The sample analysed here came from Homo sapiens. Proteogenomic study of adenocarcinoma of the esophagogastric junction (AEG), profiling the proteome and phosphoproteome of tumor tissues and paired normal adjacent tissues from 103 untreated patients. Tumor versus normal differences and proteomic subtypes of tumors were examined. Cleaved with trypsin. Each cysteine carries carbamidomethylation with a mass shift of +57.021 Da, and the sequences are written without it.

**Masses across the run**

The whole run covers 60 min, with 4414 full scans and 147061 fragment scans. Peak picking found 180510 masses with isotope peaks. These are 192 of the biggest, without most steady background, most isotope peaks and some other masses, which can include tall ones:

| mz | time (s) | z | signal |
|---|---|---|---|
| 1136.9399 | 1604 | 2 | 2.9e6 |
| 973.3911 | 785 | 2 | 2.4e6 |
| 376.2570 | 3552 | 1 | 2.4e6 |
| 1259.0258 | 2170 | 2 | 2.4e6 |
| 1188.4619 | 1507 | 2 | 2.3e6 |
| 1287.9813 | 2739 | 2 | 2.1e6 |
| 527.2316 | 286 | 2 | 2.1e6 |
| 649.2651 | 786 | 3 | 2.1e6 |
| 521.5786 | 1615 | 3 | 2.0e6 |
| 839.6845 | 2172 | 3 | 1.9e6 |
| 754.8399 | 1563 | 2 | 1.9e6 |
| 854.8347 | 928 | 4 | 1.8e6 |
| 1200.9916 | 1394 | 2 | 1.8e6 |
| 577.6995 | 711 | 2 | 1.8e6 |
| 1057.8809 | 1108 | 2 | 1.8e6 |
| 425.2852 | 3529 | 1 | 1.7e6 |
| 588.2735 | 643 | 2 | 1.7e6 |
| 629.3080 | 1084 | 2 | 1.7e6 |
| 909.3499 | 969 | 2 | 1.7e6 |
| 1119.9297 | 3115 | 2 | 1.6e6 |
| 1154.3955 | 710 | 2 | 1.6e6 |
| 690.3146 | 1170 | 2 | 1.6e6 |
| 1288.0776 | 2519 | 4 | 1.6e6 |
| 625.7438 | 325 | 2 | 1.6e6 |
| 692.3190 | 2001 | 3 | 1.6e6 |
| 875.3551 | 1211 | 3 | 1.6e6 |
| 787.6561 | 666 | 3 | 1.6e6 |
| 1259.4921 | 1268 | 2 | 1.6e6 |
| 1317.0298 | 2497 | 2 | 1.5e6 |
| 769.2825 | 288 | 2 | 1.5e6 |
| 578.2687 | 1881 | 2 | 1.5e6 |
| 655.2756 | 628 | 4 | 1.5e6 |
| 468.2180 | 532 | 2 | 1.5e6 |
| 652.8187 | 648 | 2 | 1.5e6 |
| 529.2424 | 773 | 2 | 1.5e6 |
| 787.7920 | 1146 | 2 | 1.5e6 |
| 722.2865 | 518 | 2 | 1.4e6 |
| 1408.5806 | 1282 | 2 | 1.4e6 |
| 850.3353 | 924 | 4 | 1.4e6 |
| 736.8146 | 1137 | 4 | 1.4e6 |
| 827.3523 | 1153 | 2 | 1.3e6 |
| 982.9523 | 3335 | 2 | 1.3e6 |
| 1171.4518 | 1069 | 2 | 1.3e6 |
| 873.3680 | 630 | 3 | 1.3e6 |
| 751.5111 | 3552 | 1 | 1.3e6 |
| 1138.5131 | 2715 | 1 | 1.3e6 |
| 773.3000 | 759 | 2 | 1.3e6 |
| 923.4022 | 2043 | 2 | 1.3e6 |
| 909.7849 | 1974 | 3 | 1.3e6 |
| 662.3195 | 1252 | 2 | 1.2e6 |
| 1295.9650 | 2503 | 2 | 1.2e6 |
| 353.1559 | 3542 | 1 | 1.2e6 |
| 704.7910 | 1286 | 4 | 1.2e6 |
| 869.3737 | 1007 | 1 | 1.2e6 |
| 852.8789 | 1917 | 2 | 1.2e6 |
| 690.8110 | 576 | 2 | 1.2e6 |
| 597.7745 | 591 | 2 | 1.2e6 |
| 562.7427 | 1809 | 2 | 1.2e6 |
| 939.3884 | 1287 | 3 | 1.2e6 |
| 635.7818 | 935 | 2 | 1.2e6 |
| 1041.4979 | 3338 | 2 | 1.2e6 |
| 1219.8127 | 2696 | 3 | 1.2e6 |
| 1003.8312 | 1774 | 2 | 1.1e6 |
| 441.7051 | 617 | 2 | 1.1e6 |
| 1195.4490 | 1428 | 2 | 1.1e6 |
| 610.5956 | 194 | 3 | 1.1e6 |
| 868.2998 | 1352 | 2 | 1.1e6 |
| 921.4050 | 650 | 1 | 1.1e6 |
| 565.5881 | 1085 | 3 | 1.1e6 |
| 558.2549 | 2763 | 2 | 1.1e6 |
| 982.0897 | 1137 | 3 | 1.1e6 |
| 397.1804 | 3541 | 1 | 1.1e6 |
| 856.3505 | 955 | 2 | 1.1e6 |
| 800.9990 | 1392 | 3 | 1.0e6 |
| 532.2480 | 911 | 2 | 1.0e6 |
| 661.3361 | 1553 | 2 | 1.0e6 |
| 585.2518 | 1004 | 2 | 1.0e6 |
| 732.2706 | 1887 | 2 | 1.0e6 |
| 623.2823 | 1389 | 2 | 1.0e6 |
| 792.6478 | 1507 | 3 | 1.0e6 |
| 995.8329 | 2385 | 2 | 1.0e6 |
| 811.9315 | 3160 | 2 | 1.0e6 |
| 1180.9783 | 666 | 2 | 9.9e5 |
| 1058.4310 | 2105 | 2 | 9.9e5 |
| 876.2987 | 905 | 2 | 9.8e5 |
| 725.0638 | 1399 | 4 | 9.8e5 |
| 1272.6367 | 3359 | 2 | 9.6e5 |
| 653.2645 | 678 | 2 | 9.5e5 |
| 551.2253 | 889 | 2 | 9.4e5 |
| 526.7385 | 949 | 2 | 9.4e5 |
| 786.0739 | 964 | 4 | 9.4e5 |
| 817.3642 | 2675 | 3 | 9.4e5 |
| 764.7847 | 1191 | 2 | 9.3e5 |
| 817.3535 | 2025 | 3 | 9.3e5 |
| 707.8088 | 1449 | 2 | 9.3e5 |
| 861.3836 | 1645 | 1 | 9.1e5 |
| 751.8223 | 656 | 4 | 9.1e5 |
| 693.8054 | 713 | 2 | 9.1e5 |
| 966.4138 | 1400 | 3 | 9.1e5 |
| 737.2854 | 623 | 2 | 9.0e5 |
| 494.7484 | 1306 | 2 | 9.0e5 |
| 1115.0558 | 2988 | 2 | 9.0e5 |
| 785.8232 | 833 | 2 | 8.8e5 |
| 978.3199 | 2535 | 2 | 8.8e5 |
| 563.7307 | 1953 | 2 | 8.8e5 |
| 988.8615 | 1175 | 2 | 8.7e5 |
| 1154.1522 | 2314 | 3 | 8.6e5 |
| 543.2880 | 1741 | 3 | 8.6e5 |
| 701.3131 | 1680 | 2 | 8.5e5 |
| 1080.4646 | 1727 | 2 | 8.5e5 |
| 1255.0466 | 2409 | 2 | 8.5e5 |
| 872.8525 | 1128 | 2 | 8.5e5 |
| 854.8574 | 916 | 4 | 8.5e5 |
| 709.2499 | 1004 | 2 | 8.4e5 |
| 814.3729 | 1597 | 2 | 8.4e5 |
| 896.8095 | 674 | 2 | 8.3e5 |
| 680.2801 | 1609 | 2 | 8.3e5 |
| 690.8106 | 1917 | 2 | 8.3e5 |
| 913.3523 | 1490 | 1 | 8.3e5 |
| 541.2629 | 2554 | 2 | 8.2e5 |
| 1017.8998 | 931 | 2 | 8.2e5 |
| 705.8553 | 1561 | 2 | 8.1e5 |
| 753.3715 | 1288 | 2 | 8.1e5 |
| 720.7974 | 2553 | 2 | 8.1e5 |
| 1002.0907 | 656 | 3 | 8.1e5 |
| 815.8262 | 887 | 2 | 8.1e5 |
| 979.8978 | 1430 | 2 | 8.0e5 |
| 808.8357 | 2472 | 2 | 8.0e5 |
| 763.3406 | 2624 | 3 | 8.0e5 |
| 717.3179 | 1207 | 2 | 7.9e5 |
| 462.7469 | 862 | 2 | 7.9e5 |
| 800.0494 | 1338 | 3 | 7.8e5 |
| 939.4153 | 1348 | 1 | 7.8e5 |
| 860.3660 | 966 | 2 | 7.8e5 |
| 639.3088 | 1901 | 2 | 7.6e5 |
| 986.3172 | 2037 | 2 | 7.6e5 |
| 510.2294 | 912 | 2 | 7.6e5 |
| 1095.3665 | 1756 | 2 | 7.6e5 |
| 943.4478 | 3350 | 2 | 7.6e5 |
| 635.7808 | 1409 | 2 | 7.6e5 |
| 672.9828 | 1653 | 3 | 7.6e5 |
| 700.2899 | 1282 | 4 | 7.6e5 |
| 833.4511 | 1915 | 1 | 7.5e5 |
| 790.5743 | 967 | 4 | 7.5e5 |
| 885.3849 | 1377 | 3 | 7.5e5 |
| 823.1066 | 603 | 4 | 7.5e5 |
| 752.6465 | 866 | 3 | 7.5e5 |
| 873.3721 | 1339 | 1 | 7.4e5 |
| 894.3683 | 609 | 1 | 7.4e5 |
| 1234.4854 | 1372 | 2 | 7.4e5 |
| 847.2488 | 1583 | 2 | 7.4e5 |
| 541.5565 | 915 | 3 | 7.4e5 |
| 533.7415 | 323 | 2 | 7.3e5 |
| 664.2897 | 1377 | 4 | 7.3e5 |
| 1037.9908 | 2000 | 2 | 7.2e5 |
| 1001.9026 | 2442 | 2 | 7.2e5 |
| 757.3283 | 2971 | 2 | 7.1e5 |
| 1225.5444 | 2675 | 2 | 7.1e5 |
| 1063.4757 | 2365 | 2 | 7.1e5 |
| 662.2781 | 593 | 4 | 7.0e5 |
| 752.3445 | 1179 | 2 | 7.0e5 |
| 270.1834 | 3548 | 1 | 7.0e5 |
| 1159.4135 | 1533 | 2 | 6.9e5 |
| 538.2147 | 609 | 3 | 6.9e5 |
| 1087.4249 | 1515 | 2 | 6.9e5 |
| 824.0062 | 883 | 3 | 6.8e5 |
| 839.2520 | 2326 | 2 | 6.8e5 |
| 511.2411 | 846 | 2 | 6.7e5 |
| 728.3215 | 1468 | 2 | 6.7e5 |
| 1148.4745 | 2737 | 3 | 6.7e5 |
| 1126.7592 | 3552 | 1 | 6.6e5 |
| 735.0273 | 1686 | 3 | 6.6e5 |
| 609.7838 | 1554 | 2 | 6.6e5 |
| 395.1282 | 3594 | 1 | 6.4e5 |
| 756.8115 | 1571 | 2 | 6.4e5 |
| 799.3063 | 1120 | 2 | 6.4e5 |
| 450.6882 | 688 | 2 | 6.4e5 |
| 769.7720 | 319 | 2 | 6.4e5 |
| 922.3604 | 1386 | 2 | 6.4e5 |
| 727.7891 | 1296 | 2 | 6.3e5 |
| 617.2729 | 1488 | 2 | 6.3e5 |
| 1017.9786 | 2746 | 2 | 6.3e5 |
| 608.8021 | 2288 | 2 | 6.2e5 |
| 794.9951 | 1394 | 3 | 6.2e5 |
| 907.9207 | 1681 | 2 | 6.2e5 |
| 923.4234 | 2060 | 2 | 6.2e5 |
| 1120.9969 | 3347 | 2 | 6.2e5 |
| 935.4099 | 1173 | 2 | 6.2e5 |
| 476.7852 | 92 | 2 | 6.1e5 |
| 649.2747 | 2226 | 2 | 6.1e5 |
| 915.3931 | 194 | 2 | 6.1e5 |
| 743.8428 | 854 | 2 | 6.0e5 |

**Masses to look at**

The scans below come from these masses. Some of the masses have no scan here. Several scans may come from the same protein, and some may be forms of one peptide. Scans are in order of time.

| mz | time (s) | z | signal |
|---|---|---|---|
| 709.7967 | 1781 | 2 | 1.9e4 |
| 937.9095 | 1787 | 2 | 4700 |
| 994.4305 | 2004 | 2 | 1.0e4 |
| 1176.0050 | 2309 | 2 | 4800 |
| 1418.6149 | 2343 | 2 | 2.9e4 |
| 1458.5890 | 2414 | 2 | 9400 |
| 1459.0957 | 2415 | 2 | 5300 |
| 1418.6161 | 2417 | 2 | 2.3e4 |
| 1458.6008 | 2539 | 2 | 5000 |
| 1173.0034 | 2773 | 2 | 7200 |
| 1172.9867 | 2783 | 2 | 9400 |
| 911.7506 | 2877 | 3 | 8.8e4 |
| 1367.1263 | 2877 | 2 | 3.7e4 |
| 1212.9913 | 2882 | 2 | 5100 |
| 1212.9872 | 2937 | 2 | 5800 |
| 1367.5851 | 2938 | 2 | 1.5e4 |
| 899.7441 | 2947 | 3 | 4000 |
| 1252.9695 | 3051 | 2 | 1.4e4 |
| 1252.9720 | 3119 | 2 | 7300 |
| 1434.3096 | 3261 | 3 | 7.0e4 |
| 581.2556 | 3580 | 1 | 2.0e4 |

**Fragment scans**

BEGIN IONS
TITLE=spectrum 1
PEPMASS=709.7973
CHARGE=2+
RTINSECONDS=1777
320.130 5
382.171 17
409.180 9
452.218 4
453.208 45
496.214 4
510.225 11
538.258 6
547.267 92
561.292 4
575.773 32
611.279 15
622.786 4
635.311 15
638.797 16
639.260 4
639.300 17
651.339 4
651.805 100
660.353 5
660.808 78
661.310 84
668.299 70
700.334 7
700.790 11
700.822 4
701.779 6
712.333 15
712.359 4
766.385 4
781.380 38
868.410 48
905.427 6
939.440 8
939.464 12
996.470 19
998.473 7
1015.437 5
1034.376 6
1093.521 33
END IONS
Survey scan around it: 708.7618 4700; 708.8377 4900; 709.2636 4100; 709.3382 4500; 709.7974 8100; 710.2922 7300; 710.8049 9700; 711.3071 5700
What it could be: {"S(ph)TGPGASLGTGYDR": "75%", "ST(ph)GPGASLGTGYDR": "20%"}
Fragment ions, taking the likeliest candidate: 453.208 = y3; 510.225 = y4; 611.279 = y5; 668.299 = y6; 781.380 = y7; 868.410 = y8; 939.464 = y9; 996.470 = y10; 1093.521 = y11; 547.267 = y11++; 575.773 = y12++; 538.258 = y11-H2O++; 382.171 = b5-H3PO4; 660.808 = precursor-H3PO4++; 700.790 = precursor-H2O++; 661.310 = precursor-H3PO4++ isotope

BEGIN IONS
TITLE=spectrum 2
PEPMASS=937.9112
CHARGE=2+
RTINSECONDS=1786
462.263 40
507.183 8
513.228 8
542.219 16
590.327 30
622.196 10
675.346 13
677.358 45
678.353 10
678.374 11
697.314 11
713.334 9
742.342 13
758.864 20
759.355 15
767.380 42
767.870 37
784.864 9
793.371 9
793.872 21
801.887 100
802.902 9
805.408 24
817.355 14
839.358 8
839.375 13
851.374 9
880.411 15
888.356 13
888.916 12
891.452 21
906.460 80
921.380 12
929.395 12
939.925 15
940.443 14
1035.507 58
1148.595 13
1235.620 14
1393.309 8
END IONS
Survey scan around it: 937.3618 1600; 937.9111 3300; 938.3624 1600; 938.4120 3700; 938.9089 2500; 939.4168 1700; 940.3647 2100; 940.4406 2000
What it could be: {"SSS(ph)PSNSLETQSQSLSR": "90%"}
Fragment ions: 462.263 = y4; 590.327 = y5; 677.358 = y6; 805.408 = y7; 906.460 = y8; 1035.507 = y9; 1148.595 = y10; 1235.620 = y11; 675.346 = y12++; 767.380 = y14++; 758.864 = y14-NH3++; 801.887 = y15-H3PO4++; 542.219 = b6-H3PO4; 622.196 = b6-H2O; 742.342 = b8-H3PO4; 888.916 = precursor-H3PO4++; 929.395 = precursor-NH3++

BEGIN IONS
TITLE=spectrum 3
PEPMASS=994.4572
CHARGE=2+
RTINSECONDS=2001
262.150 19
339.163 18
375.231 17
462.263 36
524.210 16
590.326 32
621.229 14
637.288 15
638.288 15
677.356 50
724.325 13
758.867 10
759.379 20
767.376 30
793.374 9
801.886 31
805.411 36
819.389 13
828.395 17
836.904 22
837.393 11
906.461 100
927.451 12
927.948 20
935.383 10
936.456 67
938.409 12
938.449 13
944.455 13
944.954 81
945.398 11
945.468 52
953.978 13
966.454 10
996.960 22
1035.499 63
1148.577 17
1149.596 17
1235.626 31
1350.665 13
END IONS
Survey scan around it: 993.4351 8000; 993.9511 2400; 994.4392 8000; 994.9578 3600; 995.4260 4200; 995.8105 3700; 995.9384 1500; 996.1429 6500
Against scan 2, the neutral mass is about 113.09 Da heavier. Shared peaks include that scan's y5, y6, y7, y8, y9, y10, y11 and y14++.
What it could be: {"LSSS(ph)PSNSLETQSQSLSR": "90%"}
Fragment ions: 262.150 = y2; 375.231 = y3; 462.263 = y4; 590.326 = y5; 677.356 = y6; 805.411 = y7; 906.461 = y8; 1035.499 = y9; 1148.577 = y10; 1235.626 = y11; 767.376 = y14++; 758.867 = y14-NH3++; 801.886 = y15-H3PO4++; 621.229 = b6-H2O; 935.383 = b9-H2O; 945.468 = precursor-H3PO4++

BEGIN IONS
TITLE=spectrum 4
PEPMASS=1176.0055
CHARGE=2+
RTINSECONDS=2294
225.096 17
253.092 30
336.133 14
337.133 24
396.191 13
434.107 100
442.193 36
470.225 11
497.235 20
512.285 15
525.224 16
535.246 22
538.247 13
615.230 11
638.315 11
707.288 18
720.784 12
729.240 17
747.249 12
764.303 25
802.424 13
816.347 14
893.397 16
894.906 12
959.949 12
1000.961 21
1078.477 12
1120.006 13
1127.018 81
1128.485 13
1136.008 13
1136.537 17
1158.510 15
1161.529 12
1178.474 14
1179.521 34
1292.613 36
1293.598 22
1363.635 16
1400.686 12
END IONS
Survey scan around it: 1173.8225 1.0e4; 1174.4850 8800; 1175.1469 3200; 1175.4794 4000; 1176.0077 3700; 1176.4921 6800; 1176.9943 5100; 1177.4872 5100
What it could be: {"DHT(ph)PSQELALTQSVGGDSSADR": "90%"}
Fragment ions: 535.246 = y5; 707.288 = y7; 764.303 = y8; 1078.477 = y11; 1179.521 = y12; 1292.613 = y13; 1363.635 = y14; 253.092 = b2; 434.107 = b3; 1161.529 = y12-H2O; 1000.961 = y20-H3PO4++; 336.133 = b3-H3PO4; 225.096 = a2; 1127.018 = precursor-H3PO4++; 442.193 = PSQE internal

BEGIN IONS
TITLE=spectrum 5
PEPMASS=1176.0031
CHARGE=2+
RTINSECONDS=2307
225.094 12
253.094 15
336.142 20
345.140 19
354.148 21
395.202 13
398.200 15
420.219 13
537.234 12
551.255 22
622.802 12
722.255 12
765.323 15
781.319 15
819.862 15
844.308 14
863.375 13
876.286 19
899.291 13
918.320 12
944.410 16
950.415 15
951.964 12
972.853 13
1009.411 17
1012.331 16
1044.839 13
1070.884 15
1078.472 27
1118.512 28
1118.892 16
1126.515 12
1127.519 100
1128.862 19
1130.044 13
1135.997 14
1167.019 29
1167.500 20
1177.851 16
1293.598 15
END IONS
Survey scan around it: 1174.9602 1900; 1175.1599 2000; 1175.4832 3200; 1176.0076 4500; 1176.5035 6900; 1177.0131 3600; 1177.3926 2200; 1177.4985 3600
What it could be: {"DHTPSQELALT(ph)QSVGGDSSADR": "30%", "DHTPS(ph)QELALTQSVGGDSSADR": "30%", "DHT(ph)PSQELALTQSVGGDSSADR": "15%", "something else": "25%"}
Fragment ions, taking the likeliest candidate: 863.375 = y9; 950.415 = y10; 1078.472 = y11; 1118.512 = y21++; 253.094 = b2; 354.148 = b3; 225.094 = a2; 1167.019 = precursor-H2O++; 1167.500 = precursor-NH3++; 345.140 = SQE internal

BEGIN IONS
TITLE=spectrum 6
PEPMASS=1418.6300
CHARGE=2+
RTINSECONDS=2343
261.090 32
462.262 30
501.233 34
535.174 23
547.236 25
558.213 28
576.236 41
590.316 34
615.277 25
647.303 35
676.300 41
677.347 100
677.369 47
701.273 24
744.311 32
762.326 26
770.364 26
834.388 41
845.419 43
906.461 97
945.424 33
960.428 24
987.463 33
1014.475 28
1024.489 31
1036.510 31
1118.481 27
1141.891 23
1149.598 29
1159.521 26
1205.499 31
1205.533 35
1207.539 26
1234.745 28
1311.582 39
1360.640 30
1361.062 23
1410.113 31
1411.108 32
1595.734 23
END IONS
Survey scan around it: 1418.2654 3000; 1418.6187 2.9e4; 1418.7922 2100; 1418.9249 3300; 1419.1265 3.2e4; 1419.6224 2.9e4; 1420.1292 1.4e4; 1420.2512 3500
What it could be: {"SQSSEGVSSLSSSPSNS(ph)LETQSQSLSR": "40%", "S(ph)QSSEGVSSLSSSPSNSLETQSQSLSR": "10%", "SQSSEGVSSLSSS(ph)PSNSLETQSQSLSR": "10%", "SQSSEGVSSLSSSPS(ph)NSLETQSQSLSR": "10%", "something else": "30%"}
Fragment ions, taking the likeliest candidate: 462.262 = y4; 590.316 = y5; 677.347 = y6; 906.461 = y8; 1159.521 = y22++; 576.236 = b6; 762.326 = b8; 1595.734 = y14-H2O; 845.419 = y16-H3PO4++; 558.213 = b6-H2O; 744.311 = b8-H2O; 945.424 = b10-NH3; 1118.481 = b12-H2O; 1205.533 = b13-H2O; 1410.113 = precursor-NH3++

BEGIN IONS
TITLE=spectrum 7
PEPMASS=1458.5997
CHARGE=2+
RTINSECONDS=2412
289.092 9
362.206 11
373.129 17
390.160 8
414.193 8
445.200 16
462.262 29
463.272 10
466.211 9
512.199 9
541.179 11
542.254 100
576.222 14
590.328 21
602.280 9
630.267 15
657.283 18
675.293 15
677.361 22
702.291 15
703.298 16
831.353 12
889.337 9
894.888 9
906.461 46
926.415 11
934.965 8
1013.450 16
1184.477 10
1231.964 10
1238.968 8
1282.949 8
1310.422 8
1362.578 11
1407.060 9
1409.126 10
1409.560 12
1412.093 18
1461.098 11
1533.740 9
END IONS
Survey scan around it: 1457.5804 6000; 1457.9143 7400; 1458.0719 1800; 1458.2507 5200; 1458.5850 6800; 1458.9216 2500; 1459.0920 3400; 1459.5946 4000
What it could be: {"SQSSEGVSS(ph)LSSS(ph)PSNSLETQSQSLSR": "20%", "SQSSEGVSSLSS(ph)S(ph)PSNSLETQSQSLSR": "15%", "SQSSEGVSSLS(ph)SS(ph)PSNSLETQSQSLSR": "10%", "SQSSEGVS(ph)SLSSS(ph)PSNSLETQSQSLSR": "10%", "something else": "45%"}
Fragment ions, taking the likeliest candidate: 462.262 = y4; 590.328 = y5; 677.361 = y6; 906.461 = y8; 1533.740 = y14; 390.160 = b4; 576.222 = b6; 675.293 = b7; 373.129 = b4-NH3; 657.283 = b7-H2O; 831.353 = b9-H3PO4; 445.200 = TQSQ internal

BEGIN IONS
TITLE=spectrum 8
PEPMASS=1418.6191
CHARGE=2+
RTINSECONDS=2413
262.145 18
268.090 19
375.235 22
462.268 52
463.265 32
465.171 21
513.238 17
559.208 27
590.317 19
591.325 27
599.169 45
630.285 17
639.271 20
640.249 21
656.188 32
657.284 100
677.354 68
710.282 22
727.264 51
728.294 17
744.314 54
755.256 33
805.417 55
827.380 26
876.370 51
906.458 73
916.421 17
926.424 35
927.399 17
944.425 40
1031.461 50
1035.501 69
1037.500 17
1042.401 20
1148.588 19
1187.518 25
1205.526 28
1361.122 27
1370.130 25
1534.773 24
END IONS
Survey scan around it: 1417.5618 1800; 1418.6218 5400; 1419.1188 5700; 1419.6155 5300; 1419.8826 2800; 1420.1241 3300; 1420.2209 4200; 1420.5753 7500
Compared with scan 3, the neutral mass is about 848.32 Da heavier. Recurring here: that scan's y3, y4, y5, y6, y7, y8, y9 and y10.
What it could be: {"S(ph)QSSEGVSSLSSSPSNSLETQSQSLSR": "70%", "SQSS(ph)EGVSSLSSSPSNSLETQSQSLSR": "15%", "SQS(ph)SEGVSSLSSSPSNSLETQSQSLSR": "15%"}
Fragment ions, taking the likeliest candidate: 262.145 = y2; 375.235 = y3; 462.268 = y4; 590.317 = y5; 677.354 = y6; 805.417 = y7; 906.458 = y8; 1035.501 = y9; 1148.588 = y10; 599.169 = b5; 656.188 = b6; 755.256 = b7; 1042.401 = b10; 657.284 = b7-H3PO4; 744.314 = b8-H3PO4; 944.425 = b10-H3PO4; 1031.461 = b11-H3PO4; 1205.526 = b13-H3PO4; 727.264 = a7

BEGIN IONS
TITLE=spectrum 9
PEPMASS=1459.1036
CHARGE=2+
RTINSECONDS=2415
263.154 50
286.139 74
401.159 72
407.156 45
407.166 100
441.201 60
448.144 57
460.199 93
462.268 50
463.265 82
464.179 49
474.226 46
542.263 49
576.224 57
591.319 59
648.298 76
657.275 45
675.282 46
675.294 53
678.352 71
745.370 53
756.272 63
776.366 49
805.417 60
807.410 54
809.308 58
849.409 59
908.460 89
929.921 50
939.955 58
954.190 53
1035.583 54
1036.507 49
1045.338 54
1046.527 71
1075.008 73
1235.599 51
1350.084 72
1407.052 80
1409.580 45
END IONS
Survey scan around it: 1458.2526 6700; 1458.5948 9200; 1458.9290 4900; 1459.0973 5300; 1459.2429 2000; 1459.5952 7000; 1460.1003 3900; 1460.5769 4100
What it could be: unknown

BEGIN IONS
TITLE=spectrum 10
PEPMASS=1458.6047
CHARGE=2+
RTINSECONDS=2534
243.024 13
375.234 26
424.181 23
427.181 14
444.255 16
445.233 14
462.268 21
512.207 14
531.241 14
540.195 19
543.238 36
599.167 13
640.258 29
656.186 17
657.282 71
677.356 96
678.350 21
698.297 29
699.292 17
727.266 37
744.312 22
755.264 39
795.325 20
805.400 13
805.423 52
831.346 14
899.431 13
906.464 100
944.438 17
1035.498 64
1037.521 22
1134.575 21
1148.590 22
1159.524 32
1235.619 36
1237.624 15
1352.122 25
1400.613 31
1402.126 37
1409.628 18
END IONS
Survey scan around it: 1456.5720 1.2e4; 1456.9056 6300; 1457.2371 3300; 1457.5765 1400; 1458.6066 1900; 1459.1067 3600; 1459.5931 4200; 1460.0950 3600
What it could be: {"S(ph)QSSEGVSSLSSS(ph)PSNSLETQSQSLSR": "35%", "S(ph)QSSEGVSSLSS(ph)SPSNSLETQSQSLSR": "15%", "SQS(ph)SEGVSSLSSS(ph)PSNSLETQSQSLSR": "10%", "S(ph)QSSEGVSSLS(ph)SSPSNSLETQSQSLSR": "10%", "something else": "30%"}
Fragment ions, taking the likeliest candidate: 375.234 = y3; 462.268 = y4; 677.356 = y6; 805.423 = y7; 906.464 = y8; 1035.498 = y9; 1148.590 = y10; 1235.619 = y11; 1159.524 = y22++; 599.167 = b5; 656.186 = b6; 755.264 = b7; 444.255 = y4-H2O; 445.233 = y4-NH3; 657.282 = b7-H3PO4; 744.312 = b8-H3PO4; 831.346 = b9-H3PO4; 944.438 = b10-H3PO4; 727.266 = a7; 1409.628 = precursor-H3PO4++

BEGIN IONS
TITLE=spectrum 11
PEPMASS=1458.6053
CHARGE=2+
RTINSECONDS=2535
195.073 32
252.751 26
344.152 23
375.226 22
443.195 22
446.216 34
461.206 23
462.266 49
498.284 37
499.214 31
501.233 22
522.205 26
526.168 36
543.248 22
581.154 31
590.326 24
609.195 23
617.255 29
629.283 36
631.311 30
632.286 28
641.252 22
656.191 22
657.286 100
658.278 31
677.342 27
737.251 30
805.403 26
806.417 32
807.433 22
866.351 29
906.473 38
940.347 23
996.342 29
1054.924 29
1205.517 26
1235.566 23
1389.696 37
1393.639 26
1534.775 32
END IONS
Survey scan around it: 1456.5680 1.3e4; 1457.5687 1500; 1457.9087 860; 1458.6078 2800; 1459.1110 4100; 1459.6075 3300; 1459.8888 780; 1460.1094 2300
What it could be: {"S(ph)QSSEGVSSLSSSPSNS(ph)LETQSQSLSR": "35%", "S(ph)QSSEGVSSLSSSPS(ph)NSLETQSQSLSR": "10%", "SQS(ph)SEGVSSLSSSPSNS(ph)LETQSQSLSR": "10%", "S(ph)QSSEGVSSLSSS(ph)PSNSLETQSQSLSR": "5%", "something else": "40%"}
Fragment ions, taking the likeliest candidate: 462.266 = y4; 590.326 = y5; 906.473 = y8; 656.191 = b6; 581.154 = b5-H2O; 657.286 = b7-H3PO4; 737.251 = b7-H2O; 1205.517 = b13-H3PO4

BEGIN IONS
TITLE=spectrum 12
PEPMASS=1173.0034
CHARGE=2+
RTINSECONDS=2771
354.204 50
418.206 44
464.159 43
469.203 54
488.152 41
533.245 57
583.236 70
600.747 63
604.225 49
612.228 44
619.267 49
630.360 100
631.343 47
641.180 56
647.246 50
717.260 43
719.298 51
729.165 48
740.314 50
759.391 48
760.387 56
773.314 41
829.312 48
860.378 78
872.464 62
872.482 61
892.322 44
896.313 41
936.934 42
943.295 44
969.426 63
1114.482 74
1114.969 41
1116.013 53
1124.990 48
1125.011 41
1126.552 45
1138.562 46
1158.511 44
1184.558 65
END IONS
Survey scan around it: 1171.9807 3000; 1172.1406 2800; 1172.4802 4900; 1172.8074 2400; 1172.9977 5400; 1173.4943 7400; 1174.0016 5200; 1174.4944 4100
What it could be: {"ELDDSSSESS(ph)DLQLEGPSTLR": "30%", "ELDDSSSES(ph)SDLQLEGPSTLR": "20%", "ELDDSSS(ph)ESSDLQLEGPSTLR": "5%", "something else": "45%"}
Fragment ions, taking the likeliest candidate: 630.360 = y6; 759.391 = y7; 872.482 = y8; 647.246 = b6

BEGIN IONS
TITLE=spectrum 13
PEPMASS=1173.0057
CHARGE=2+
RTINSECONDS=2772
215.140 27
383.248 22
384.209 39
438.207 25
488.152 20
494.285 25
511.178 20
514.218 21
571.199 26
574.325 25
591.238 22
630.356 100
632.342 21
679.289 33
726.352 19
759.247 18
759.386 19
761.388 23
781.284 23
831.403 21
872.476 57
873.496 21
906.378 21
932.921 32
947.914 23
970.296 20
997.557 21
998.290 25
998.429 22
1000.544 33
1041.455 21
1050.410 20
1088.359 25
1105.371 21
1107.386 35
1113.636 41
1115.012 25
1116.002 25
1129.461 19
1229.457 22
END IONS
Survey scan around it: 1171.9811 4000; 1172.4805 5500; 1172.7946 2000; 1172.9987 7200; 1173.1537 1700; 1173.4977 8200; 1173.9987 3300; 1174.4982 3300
What it could be: {"ELDDSSSES(ph)SDLQLEGPSTLR": "30%", "ELDDSSSESS(ph)DLQLEGPSTLR": "20%", "ELDDSSS(ph)ESSDLQLEGPSTLR": "15%", "ELDDSS(ph)SESSDLQLEGPSTLR": "10%", "something else": "25%"}
Fragment ions, taking the likeliest candidate: 630.356 = y6; 759.386 = y7; 872.476 = y8; 1000.544 = y9; 1113.636 = y10; 215.140 = a2

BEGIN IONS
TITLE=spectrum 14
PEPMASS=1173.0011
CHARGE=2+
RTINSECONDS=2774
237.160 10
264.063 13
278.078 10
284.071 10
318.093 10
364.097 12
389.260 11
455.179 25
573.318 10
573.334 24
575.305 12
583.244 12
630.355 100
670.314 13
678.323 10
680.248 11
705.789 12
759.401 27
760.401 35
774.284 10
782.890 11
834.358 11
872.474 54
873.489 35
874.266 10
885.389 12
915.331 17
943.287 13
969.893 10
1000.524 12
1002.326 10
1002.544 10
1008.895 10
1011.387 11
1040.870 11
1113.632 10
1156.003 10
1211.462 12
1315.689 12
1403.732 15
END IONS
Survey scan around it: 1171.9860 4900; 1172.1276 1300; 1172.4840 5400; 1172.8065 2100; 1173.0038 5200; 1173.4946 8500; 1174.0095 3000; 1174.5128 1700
What it could be: {"ELDDSSS(ph)ESSDLQLEGPSTLR": "35%", "ELDDSSSES(ph)SDLQLEGPSTLR": "20%", "ELDDSS(ph)SESSDLQLEGPSTLR": "20%", "ELDDS(ph)SSESSDLQLEGPSTLR": "15%"}
Fragment ions, taking the likeliest candidate: 573.334 = y5; 630.355 = y6; 759.401 = y7; 872.474 = y8; 1000.524 = y9; 1113.632 = y10; 1315.689 = y12; 943.287 = b8; 455.179 = b4-H2O; 318.093 = DDS internal

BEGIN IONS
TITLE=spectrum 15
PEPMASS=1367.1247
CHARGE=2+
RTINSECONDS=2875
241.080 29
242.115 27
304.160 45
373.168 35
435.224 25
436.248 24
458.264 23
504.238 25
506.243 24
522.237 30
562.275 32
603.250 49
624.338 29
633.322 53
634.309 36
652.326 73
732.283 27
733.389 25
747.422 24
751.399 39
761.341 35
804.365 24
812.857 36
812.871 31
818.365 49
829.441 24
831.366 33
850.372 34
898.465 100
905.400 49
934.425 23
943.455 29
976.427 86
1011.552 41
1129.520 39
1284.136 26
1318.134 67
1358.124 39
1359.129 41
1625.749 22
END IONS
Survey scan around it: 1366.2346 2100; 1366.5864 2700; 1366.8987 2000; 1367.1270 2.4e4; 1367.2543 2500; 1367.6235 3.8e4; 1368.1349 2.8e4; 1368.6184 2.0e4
What it could be: {"S(ph)PVIGSEVFLPNSNHVASGAGEAEER": "85%", "something else": "15%"}
Fragment ions: 304.160 = y2; 504.238 = y4; 761.341 = y7; 818.365 = y8; 905.400 = y9; 976.427 = y10; 812.871 = y16++; 804.365 = y16-NH3++; 934.425 = y18-NH3++; 436.248 = b5-H3PO4; 603.250 = b6-H2O; 652.326 = b7-H3PO4; 732.283 = b7-H2O; 751.399 = b8-H3PO4; 831.366 = b8-H2O; 898.465 = b9-H3PO4; 1011.552 = b10-H3PO4; 1318.134 = precursor-H3PO4++; 1358.124 = precursor-H2O++

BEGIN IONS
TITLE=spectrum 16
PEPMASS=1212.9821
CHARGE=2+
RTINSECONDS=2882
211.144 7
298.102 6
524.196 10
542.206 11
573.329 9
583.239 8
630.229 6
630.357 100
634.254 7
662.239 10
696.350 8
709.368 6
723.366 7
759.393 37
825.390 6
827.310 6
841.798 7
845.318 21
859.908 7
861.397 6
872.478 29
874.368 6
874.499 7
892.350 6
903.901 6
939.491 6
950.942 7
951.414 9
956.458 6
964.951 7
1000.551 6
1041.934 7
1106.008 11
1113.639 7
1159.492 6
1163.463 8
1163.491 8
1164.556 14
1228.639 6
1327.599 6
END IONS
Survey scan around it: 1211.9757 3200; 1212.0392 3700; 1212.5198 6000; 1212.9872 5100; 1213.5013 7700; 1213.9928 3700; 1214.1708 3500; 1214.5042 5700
What it could be: {"ELDDS(ph)SSESS(ph)DLQLEGPSTLR": "20%", "ELDDSSS(ph)ESS(ph)DLQLEGPSTLR": "15%", "ELDDSS(ph)SESS(ph)DLQLEGPSTLR": "10%", "ELDDS(ph)SSES(ph)SDLQLEGPSTLR": "10%", "something else": "45%"}
Fragment ions, taking the likeliest candidate: 573.329 = y5; 630.357 = y6; 759.393 = y7; 872.478 = y8; 1000.551 = y9; 1113.639 = y10; 1228.639 = y11; 542.206 = b5-H3PO4; 845.318 = b8-H3PO4

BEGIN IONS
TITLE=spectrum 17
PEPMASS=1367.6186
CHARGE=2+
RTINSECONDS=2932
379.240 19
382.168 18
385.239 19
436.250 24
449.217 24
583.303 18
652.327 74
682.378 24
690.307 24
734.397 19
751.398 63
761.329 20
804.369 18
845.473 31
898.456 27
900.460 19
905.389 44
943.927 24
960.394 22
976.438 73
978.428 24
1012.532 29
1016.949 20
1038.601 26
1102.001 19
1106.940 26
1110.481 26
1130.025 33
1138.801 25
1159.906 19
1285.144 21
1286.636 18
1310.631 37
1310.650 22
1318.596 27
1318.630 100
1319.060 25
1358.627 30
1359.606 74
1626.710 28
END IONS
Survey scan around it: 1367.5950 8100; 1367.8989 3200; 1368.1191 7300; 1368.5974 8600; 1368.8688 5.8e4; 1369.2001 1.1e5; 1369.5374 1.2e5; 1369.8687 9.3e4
What it could be: {"S(ph)PVIGSEVFLPNSNHVASGAGEAEER as its M+1 isotope": "35%", "SPVIGSEVFLPNS(ph)N(deam)HVASGAGEAEER": "20%", "SPVIGSEVFLPNS(ph)NHVASGAGEAEER as its M+1 isotope": "15%", "SPVIGSEVFLPN(deam)S(ph)NHVASGAGEAEER": "15%", "something else": "15%"}
Fragment ions, taking the likeliest candidate: 690.307 = y6; 761.329 = y7; 905.389 = y9; 976.438 = y10; 804.369 = y16-NH3++; 379.240 = b4-H3PO4; 436.250 = b5-H3PO4; 652.327 = b7-H3PO4; 751.398 = b8-H3PO4; 898.456 = b9-H3PO4; 978.428 = b9-H2O; 1358.627 = precursor-NH3++

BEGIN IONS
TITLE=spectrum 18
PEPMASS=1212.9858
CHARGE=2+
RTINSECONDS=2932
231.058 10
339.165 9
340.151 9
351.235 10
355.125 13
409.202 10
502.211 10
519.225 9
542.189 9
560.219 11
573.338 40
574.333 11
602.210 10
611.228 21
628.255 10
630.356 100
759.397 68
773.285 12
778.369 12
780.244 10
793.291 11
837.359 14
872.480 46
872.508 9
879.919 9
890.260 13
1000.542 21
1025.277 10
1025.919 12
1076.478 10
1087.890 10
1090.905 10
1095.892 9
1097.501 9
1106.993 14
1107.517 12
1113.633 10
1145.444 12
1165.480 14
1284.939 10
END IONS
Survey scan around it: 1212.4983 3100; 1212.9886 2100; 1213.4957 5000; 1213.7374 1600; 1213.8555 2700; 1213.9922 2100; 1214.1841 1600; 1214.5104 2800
What it could be: {"ELDDSSS(ph)ESS(ph)DLQLEGPSTLR": "20%", "ELDDSS(ph)SESS(ph)DLQLEGPSTLR": "20%", "ELDDSSSES(ph)S(ph)DLQLEGPSTLR": "15%", "ELDDSS(ph)SES(ph)SDLQLEGPSTLR": "15%", "something else": "30%"}
Fragment ions, taking the likeliest candidate: 573.338 = y5; 630.356 = y6; 759.397 = y7; 872.480 = y8; 1000.542 = y9; 1113.633 = y10; 560.219 = b5; 340.151 = b3-H2O

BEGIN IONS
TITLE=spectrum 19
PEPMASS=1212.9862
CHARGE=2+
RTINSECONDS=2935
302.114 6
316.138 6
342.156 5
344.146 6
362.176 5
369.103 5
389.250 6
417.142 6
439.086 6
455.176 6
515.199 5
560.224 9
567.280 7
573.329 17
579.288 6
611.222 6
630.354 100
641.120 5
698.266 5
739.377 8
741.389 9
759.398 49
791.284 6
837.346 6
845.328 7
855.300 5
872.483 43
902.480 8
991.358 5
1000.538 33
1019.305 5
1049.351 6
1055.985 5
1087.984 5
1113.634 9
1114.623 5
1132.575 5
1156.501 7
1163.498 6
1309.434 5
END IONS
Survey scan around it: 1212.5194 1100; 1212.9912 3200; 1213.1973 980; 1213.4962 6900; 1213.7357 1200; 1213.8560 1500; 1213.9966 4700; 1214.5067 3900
What it could be: {"ELDDSSS(ph)ESS(ph)DLQLEGPSTLR": "20%", "ELDDSS(ph)SESS(ph)DLQLEGPSTLR": "15%", "ELDDSSSES(ph)S(ph)DLQLEGPSTLR": "15%", "ELDDSSS(ph)ES(ph)SDLQLEGPSTLR": "10%", "something else": "40%"}
Fragment ions, taking the likeliest candidate: 389.250 = y3; 573.329 = y5; 630.354 = y6; 759.398 = y7; 872.483 = y8; 1000.538 = y9; 1113.634 = y10; 560.224 = b5; 741.389 = y7-H2O; 455.176 = b4-H2O; 344.146 = LDD internal

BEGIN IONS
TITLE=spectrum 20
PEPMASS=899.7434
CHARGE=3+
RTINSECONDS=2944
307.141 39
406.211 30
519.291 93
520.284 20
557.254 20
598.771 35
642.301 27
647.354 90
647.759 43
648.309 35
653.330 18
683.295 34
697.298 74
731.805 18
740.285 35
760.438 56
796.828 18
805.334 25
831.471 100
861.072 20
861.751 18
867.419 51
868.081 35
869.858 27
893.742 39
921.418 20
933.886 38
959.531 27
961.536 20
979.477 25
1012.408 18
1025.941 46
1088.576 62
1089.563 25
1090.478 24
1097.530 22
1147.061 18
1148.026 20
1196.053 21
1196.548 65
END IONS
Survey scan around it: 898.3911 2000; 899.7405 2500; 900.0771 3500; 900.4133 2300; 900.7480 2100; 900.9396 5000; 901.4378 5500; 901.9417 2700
What it could be: {"S(ph)LSDKEPSSGPEVSEEQALQLVCK": "70%", "SLS(ph)DKEPSSGPEVSEEQALQLVCK": "15%"}
Fragment ions, taking the likeliest candidate: 307.141 = y2; 406.211 = y3; 519.291 = y4; 647.354 = y5; 760.438 = y6; 831.471 = y7; 959.531 = y8; 1088.576 = y9; 979.477 = y18++; 740.285 = b6; 647.759 = b12++; 697.298 = b13++; 805.334 = b15++; 869.858 = b16++; 933.886 = b17++; 1025.941 = b19++; 1196.053 = b22++; 642.301 = b6-H3PO4; 1196.548 = b12-H3PO4; 598.771 = b12-H3PO4++; 648.309 = b13-H3PO4++; 731.805 = b14-H2O++; 796.828 = b15-NH3++; 1097.530 = b21-H3PO4++; 1147.061 = b22-H3PO4++; 893.742 = precursor-H2O+++

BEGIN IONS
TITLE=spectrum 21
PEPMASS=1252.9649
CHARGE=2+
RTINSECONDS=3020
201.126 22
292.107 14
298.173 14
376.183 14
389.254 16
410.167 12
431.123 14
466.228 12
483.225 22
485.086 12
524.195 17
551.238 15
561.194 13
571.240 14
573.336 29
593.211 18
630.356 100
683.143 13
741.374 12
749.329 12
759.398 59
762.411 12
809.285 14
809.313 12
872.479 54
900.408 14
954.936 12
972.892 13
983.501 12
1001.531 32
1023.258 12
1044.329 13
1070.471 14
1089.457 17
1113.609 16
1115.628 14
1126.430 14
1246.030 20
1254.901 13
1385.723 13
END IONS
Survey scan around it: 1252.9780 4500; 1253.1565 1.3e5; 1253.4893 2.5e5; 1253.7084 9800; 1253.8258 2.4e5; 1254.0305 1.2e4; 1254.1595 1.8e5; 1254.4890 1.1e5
What it could be: {"ELDDS(ph)S(ph)SESS(ph)DLQLEGPSTLR": "15%", "ELDDS(ph)SS(ph)ESS(ph)DLQLEGPSTLR": "10%", "ELDDS(ph)S(ph)SES(ph)SDLQLEGPSTLR": "10%", "ELDDSS(ph)S(ph)ESS(ph)DLQLEGPSTLR": "10%", "something else": "55%"}
Fragment ions, taking the likeliest candidate: 389.254 = y3; 573.336 = y5; 630.356 = y6; 759.398 = y7; 872.479 = y8; 1113.609 = y10; 1023.258 = b8; 983.501 = y9-NH3

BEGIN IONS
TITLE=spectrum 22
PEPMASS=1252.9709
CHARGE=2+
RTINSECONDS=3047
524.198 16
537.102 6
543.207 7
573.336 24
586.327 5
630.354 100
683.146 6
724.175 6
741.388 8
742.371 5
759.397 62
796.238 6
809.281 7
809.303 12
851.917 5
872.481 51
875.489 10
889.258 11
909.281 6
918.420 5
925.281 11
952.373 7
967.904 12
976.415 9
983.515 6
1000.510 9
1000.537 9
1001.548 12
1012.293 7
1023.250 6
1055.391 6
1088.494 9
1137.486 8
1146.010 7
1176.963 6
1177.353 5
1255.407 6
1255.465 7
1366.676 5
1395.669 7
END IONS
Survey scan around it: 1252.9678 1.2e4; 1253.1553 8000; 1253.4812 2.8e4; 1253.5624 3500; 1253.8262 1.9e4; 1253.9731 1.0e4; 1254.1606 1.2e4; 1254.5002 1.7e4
What it could be: {"ELDDSS(ph)S(ph)ESS(ph)DLQLEGPSTLR": "20%", "ELDDS(ph)SS(ph)ESS(ph)DLQLEGPSTLR": "20%", "ELDDS(ph)S(ph)SESS(ph)DLQLEGPSTLR": "20%", "ELDDSS(ph)S(ph)ES(ph)SDLQLEGPSTLR": "5%", "something else": "35%"}
Fragment ions, taking the likeliest candidate: 573.336 = y5; 630.354 = y6; 759.397 = y7; 872.481 = y8; 1000.537 = y9; 1023.250 = b8; 741.388 = y7-H2O; 742.371 = y7-NH3; 983.515 = y9-NH3; 796.238 = b7-H3PO4; 925.281 = b8-H3PO4; 1001.548 = y9 isotope

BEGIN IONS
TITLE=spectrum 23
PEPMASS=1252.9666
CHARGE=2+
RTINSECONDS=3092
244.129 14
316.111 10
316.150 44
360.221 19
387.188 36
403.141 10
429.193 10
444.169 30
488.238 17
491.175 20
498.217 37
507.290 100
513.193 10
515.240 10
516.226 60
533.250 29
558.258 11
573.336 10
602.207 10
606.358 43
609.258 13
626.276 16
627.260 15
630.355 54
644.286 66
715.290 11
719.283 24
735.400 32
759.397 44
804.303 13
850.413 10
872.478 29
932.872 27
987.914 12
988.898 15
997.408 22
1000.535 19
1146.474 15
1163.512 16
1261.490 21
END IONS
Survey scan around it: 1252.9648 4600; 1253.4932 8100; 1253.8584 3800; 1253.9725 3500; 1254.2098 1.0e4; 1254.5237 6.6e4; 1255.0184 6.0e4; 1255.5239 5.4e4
What it could be: {"ELDDS(ph)SSES(ph)S(ph)DLQLEGPSTLR": "15%", "ELDDS(ph)SS(ph)ESS(ph)DLQLEGPSTLR": "15%", "ELDDSS(ph)S(ph)ESS(ph)DLQLEGPSTLR": "10%", "ELDDSS(ph)SES(ph)S(ph)DLQLEGPSTLR": "10%", "something else": "50%"}
Fragment ions, taking the likeliest candidate: 573.336 = y5; 630.355 = y6; 759.397 = y7; 872.478 = y8; 1000.535 = y9

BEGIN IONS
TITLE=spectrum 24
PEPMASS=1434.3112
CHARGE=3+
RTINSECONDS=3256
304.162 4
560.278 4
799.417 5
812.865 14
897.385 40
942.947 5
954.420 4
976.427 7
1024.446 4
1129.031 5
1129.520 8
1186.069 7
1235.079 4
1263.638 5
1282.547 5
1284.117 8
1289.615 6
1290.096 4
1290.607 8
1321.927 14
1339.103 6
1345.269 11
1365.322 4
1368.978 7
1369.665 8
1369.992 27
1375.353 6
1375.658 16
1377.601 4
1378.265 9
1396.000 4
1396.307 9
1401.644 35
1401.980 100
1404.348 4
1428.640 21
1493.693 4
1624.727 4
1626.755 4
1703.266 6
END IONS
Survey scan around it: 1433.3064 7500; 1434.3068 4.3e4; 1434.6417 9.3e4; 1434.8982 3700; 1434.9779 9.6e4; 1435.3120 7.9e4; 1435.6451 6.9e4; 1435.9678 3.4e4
What it could be: {"AVS(ph)PPHLDGPPS(ph)PRS(ph)PVIGSEVFLPNSNHVASGAGEAEER": "45%", "something else": "55%"}
Fragment ions: 304.162 = y2; 976.427 = y10; 1624.727 = y16; 812.865 = y16++; 942.947 = y18++; 1129.031 = y22++; 1493.693 = y28++; 1377.601 = y38+++; 897.385 = b8; 954.420 = b9; 1282.547 = b23++; 1339.103 = b24++; 799.417 = b8-H3PO4; 1290.096 = b24-H3PO4++; 1401.644 = precursor-H3PO4+++; 1428.640 = precursor-NH3+++; 560.278 = PPHLD internal; 1290.607 = b24-H3PO4++ isotope; 1401.980 = precursor-H3PO4+++ isotope

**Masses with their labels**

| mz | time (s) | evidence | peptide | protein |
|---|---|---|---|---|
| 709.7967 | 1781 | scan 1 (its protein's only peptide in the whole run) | S(ph)TGPGASLGTGYDR (site uncertain) | CLDN3 (rests on one peptide) |
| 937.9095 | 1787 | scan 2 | SSS(ph)PSNSLETQSQSLSR | UBE4B |
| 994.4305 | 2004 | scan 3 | LSSS(ph)PSNSLETQSQSLSR | UBE4B |
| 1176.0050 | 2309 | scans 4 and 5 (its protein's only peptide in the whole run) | DHT(ph)PSQELALTQSVGGDSSADR | METTL3 (rests on one peptide) |
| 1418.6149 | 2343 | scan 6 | SQSSEGVSSLSSSPSNS(ph)LETQSQSLSR (only a guess) | UBE4B, if the peptide is right |
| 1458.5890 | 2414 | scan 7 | SQSSEGVSS(ph)LSSS(ph)PSNSLETQSQSLSR (only a guess) | UBE4B, if the peptide is right |
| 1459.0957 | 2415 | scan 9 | unlabelled | - |
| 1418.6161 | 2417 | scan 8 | S(ph)QSSEGVSSLSSSPSNSLETQSQSLSR (site uncertain) | UBE4B |
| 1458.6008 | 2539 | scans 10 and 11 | S(ph)QSSEGVSSLSSSPSNS(ph)LETQSQSLSR (only a guess) | UBE4B, if the peptide is right |
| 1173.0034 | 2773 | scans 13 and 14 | ELDDSSS(ph)ESSDLQLEGPSTLR (site uncertain) | PML |
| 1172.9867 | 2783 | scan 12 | ELDDSSSESS(ph)DLQLEGPSTLR (only a guess) | PML, if the peptide is right |
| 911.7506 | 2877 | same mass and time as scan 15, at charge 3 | S(ph)PVIGSEVFLPNSNHVASGAGEAEER | PML |
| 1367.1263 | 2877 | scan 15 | S(ph)PVIGSEVFLPNSNHVASGAGEAEER | PML |
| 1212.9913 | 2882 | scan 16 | ELDDS(ph)SSESS(ph)DLQLEGPSTLR (only a guess) | PML, if the peptide is right |
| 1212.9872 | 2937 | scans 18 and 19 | ELDDSSS(ph)ESS(ph)DLQLEGPSTLR (only a guess) | PML, if the peptide is right |
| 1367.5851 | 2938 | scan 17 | S(ph)PVIGSEVFLPNSNHVASGAGEAEER as its M+1 isotope (modification uncertain) | PML |
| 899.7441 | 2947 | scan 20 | S(ph)LSDKEPSSGPEVSEEQALQLVCK (site uncertain) | UBE4B |
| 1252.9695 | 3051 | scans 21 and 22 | ELDDSS(ph)S(ph)ESS(ph)DLQLEGPSTLR (only a guess) | PML, if the peptide is right |
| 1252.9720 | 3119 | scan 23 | ELDDS(ph)SSES(ph)S(ph)DLQLEGPSTLR (only a guess) | PML, if the peptide is right |
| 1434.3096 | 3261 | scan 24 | AVS(ph)PPHLDGPPS(ph)PRS(ph)PVIGSEVFLPNSNHVASGAGEAEER (only a guess) | PML, if the peptide is right |
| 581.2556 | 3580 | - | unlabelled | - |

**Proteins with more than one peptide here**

- Scans 2, 3, 8 and 20: 4 peptides of Ubiquitin conjugation factor E4 B (UBE4B, O95155). These scans cover residues 76-102 and 141-164 of its 1302 residues. Scans 6, 7, 10 and 11 may belong here too.
- Scans 14, 15 and 17: 2 peptides of Protein PML (PML, P29590). These scans cover residues 530-555 and 574-594 of its 882 residues. Scans 12, 13, 16, 18, 19, 21, 22, 23 and 24 may belong here too.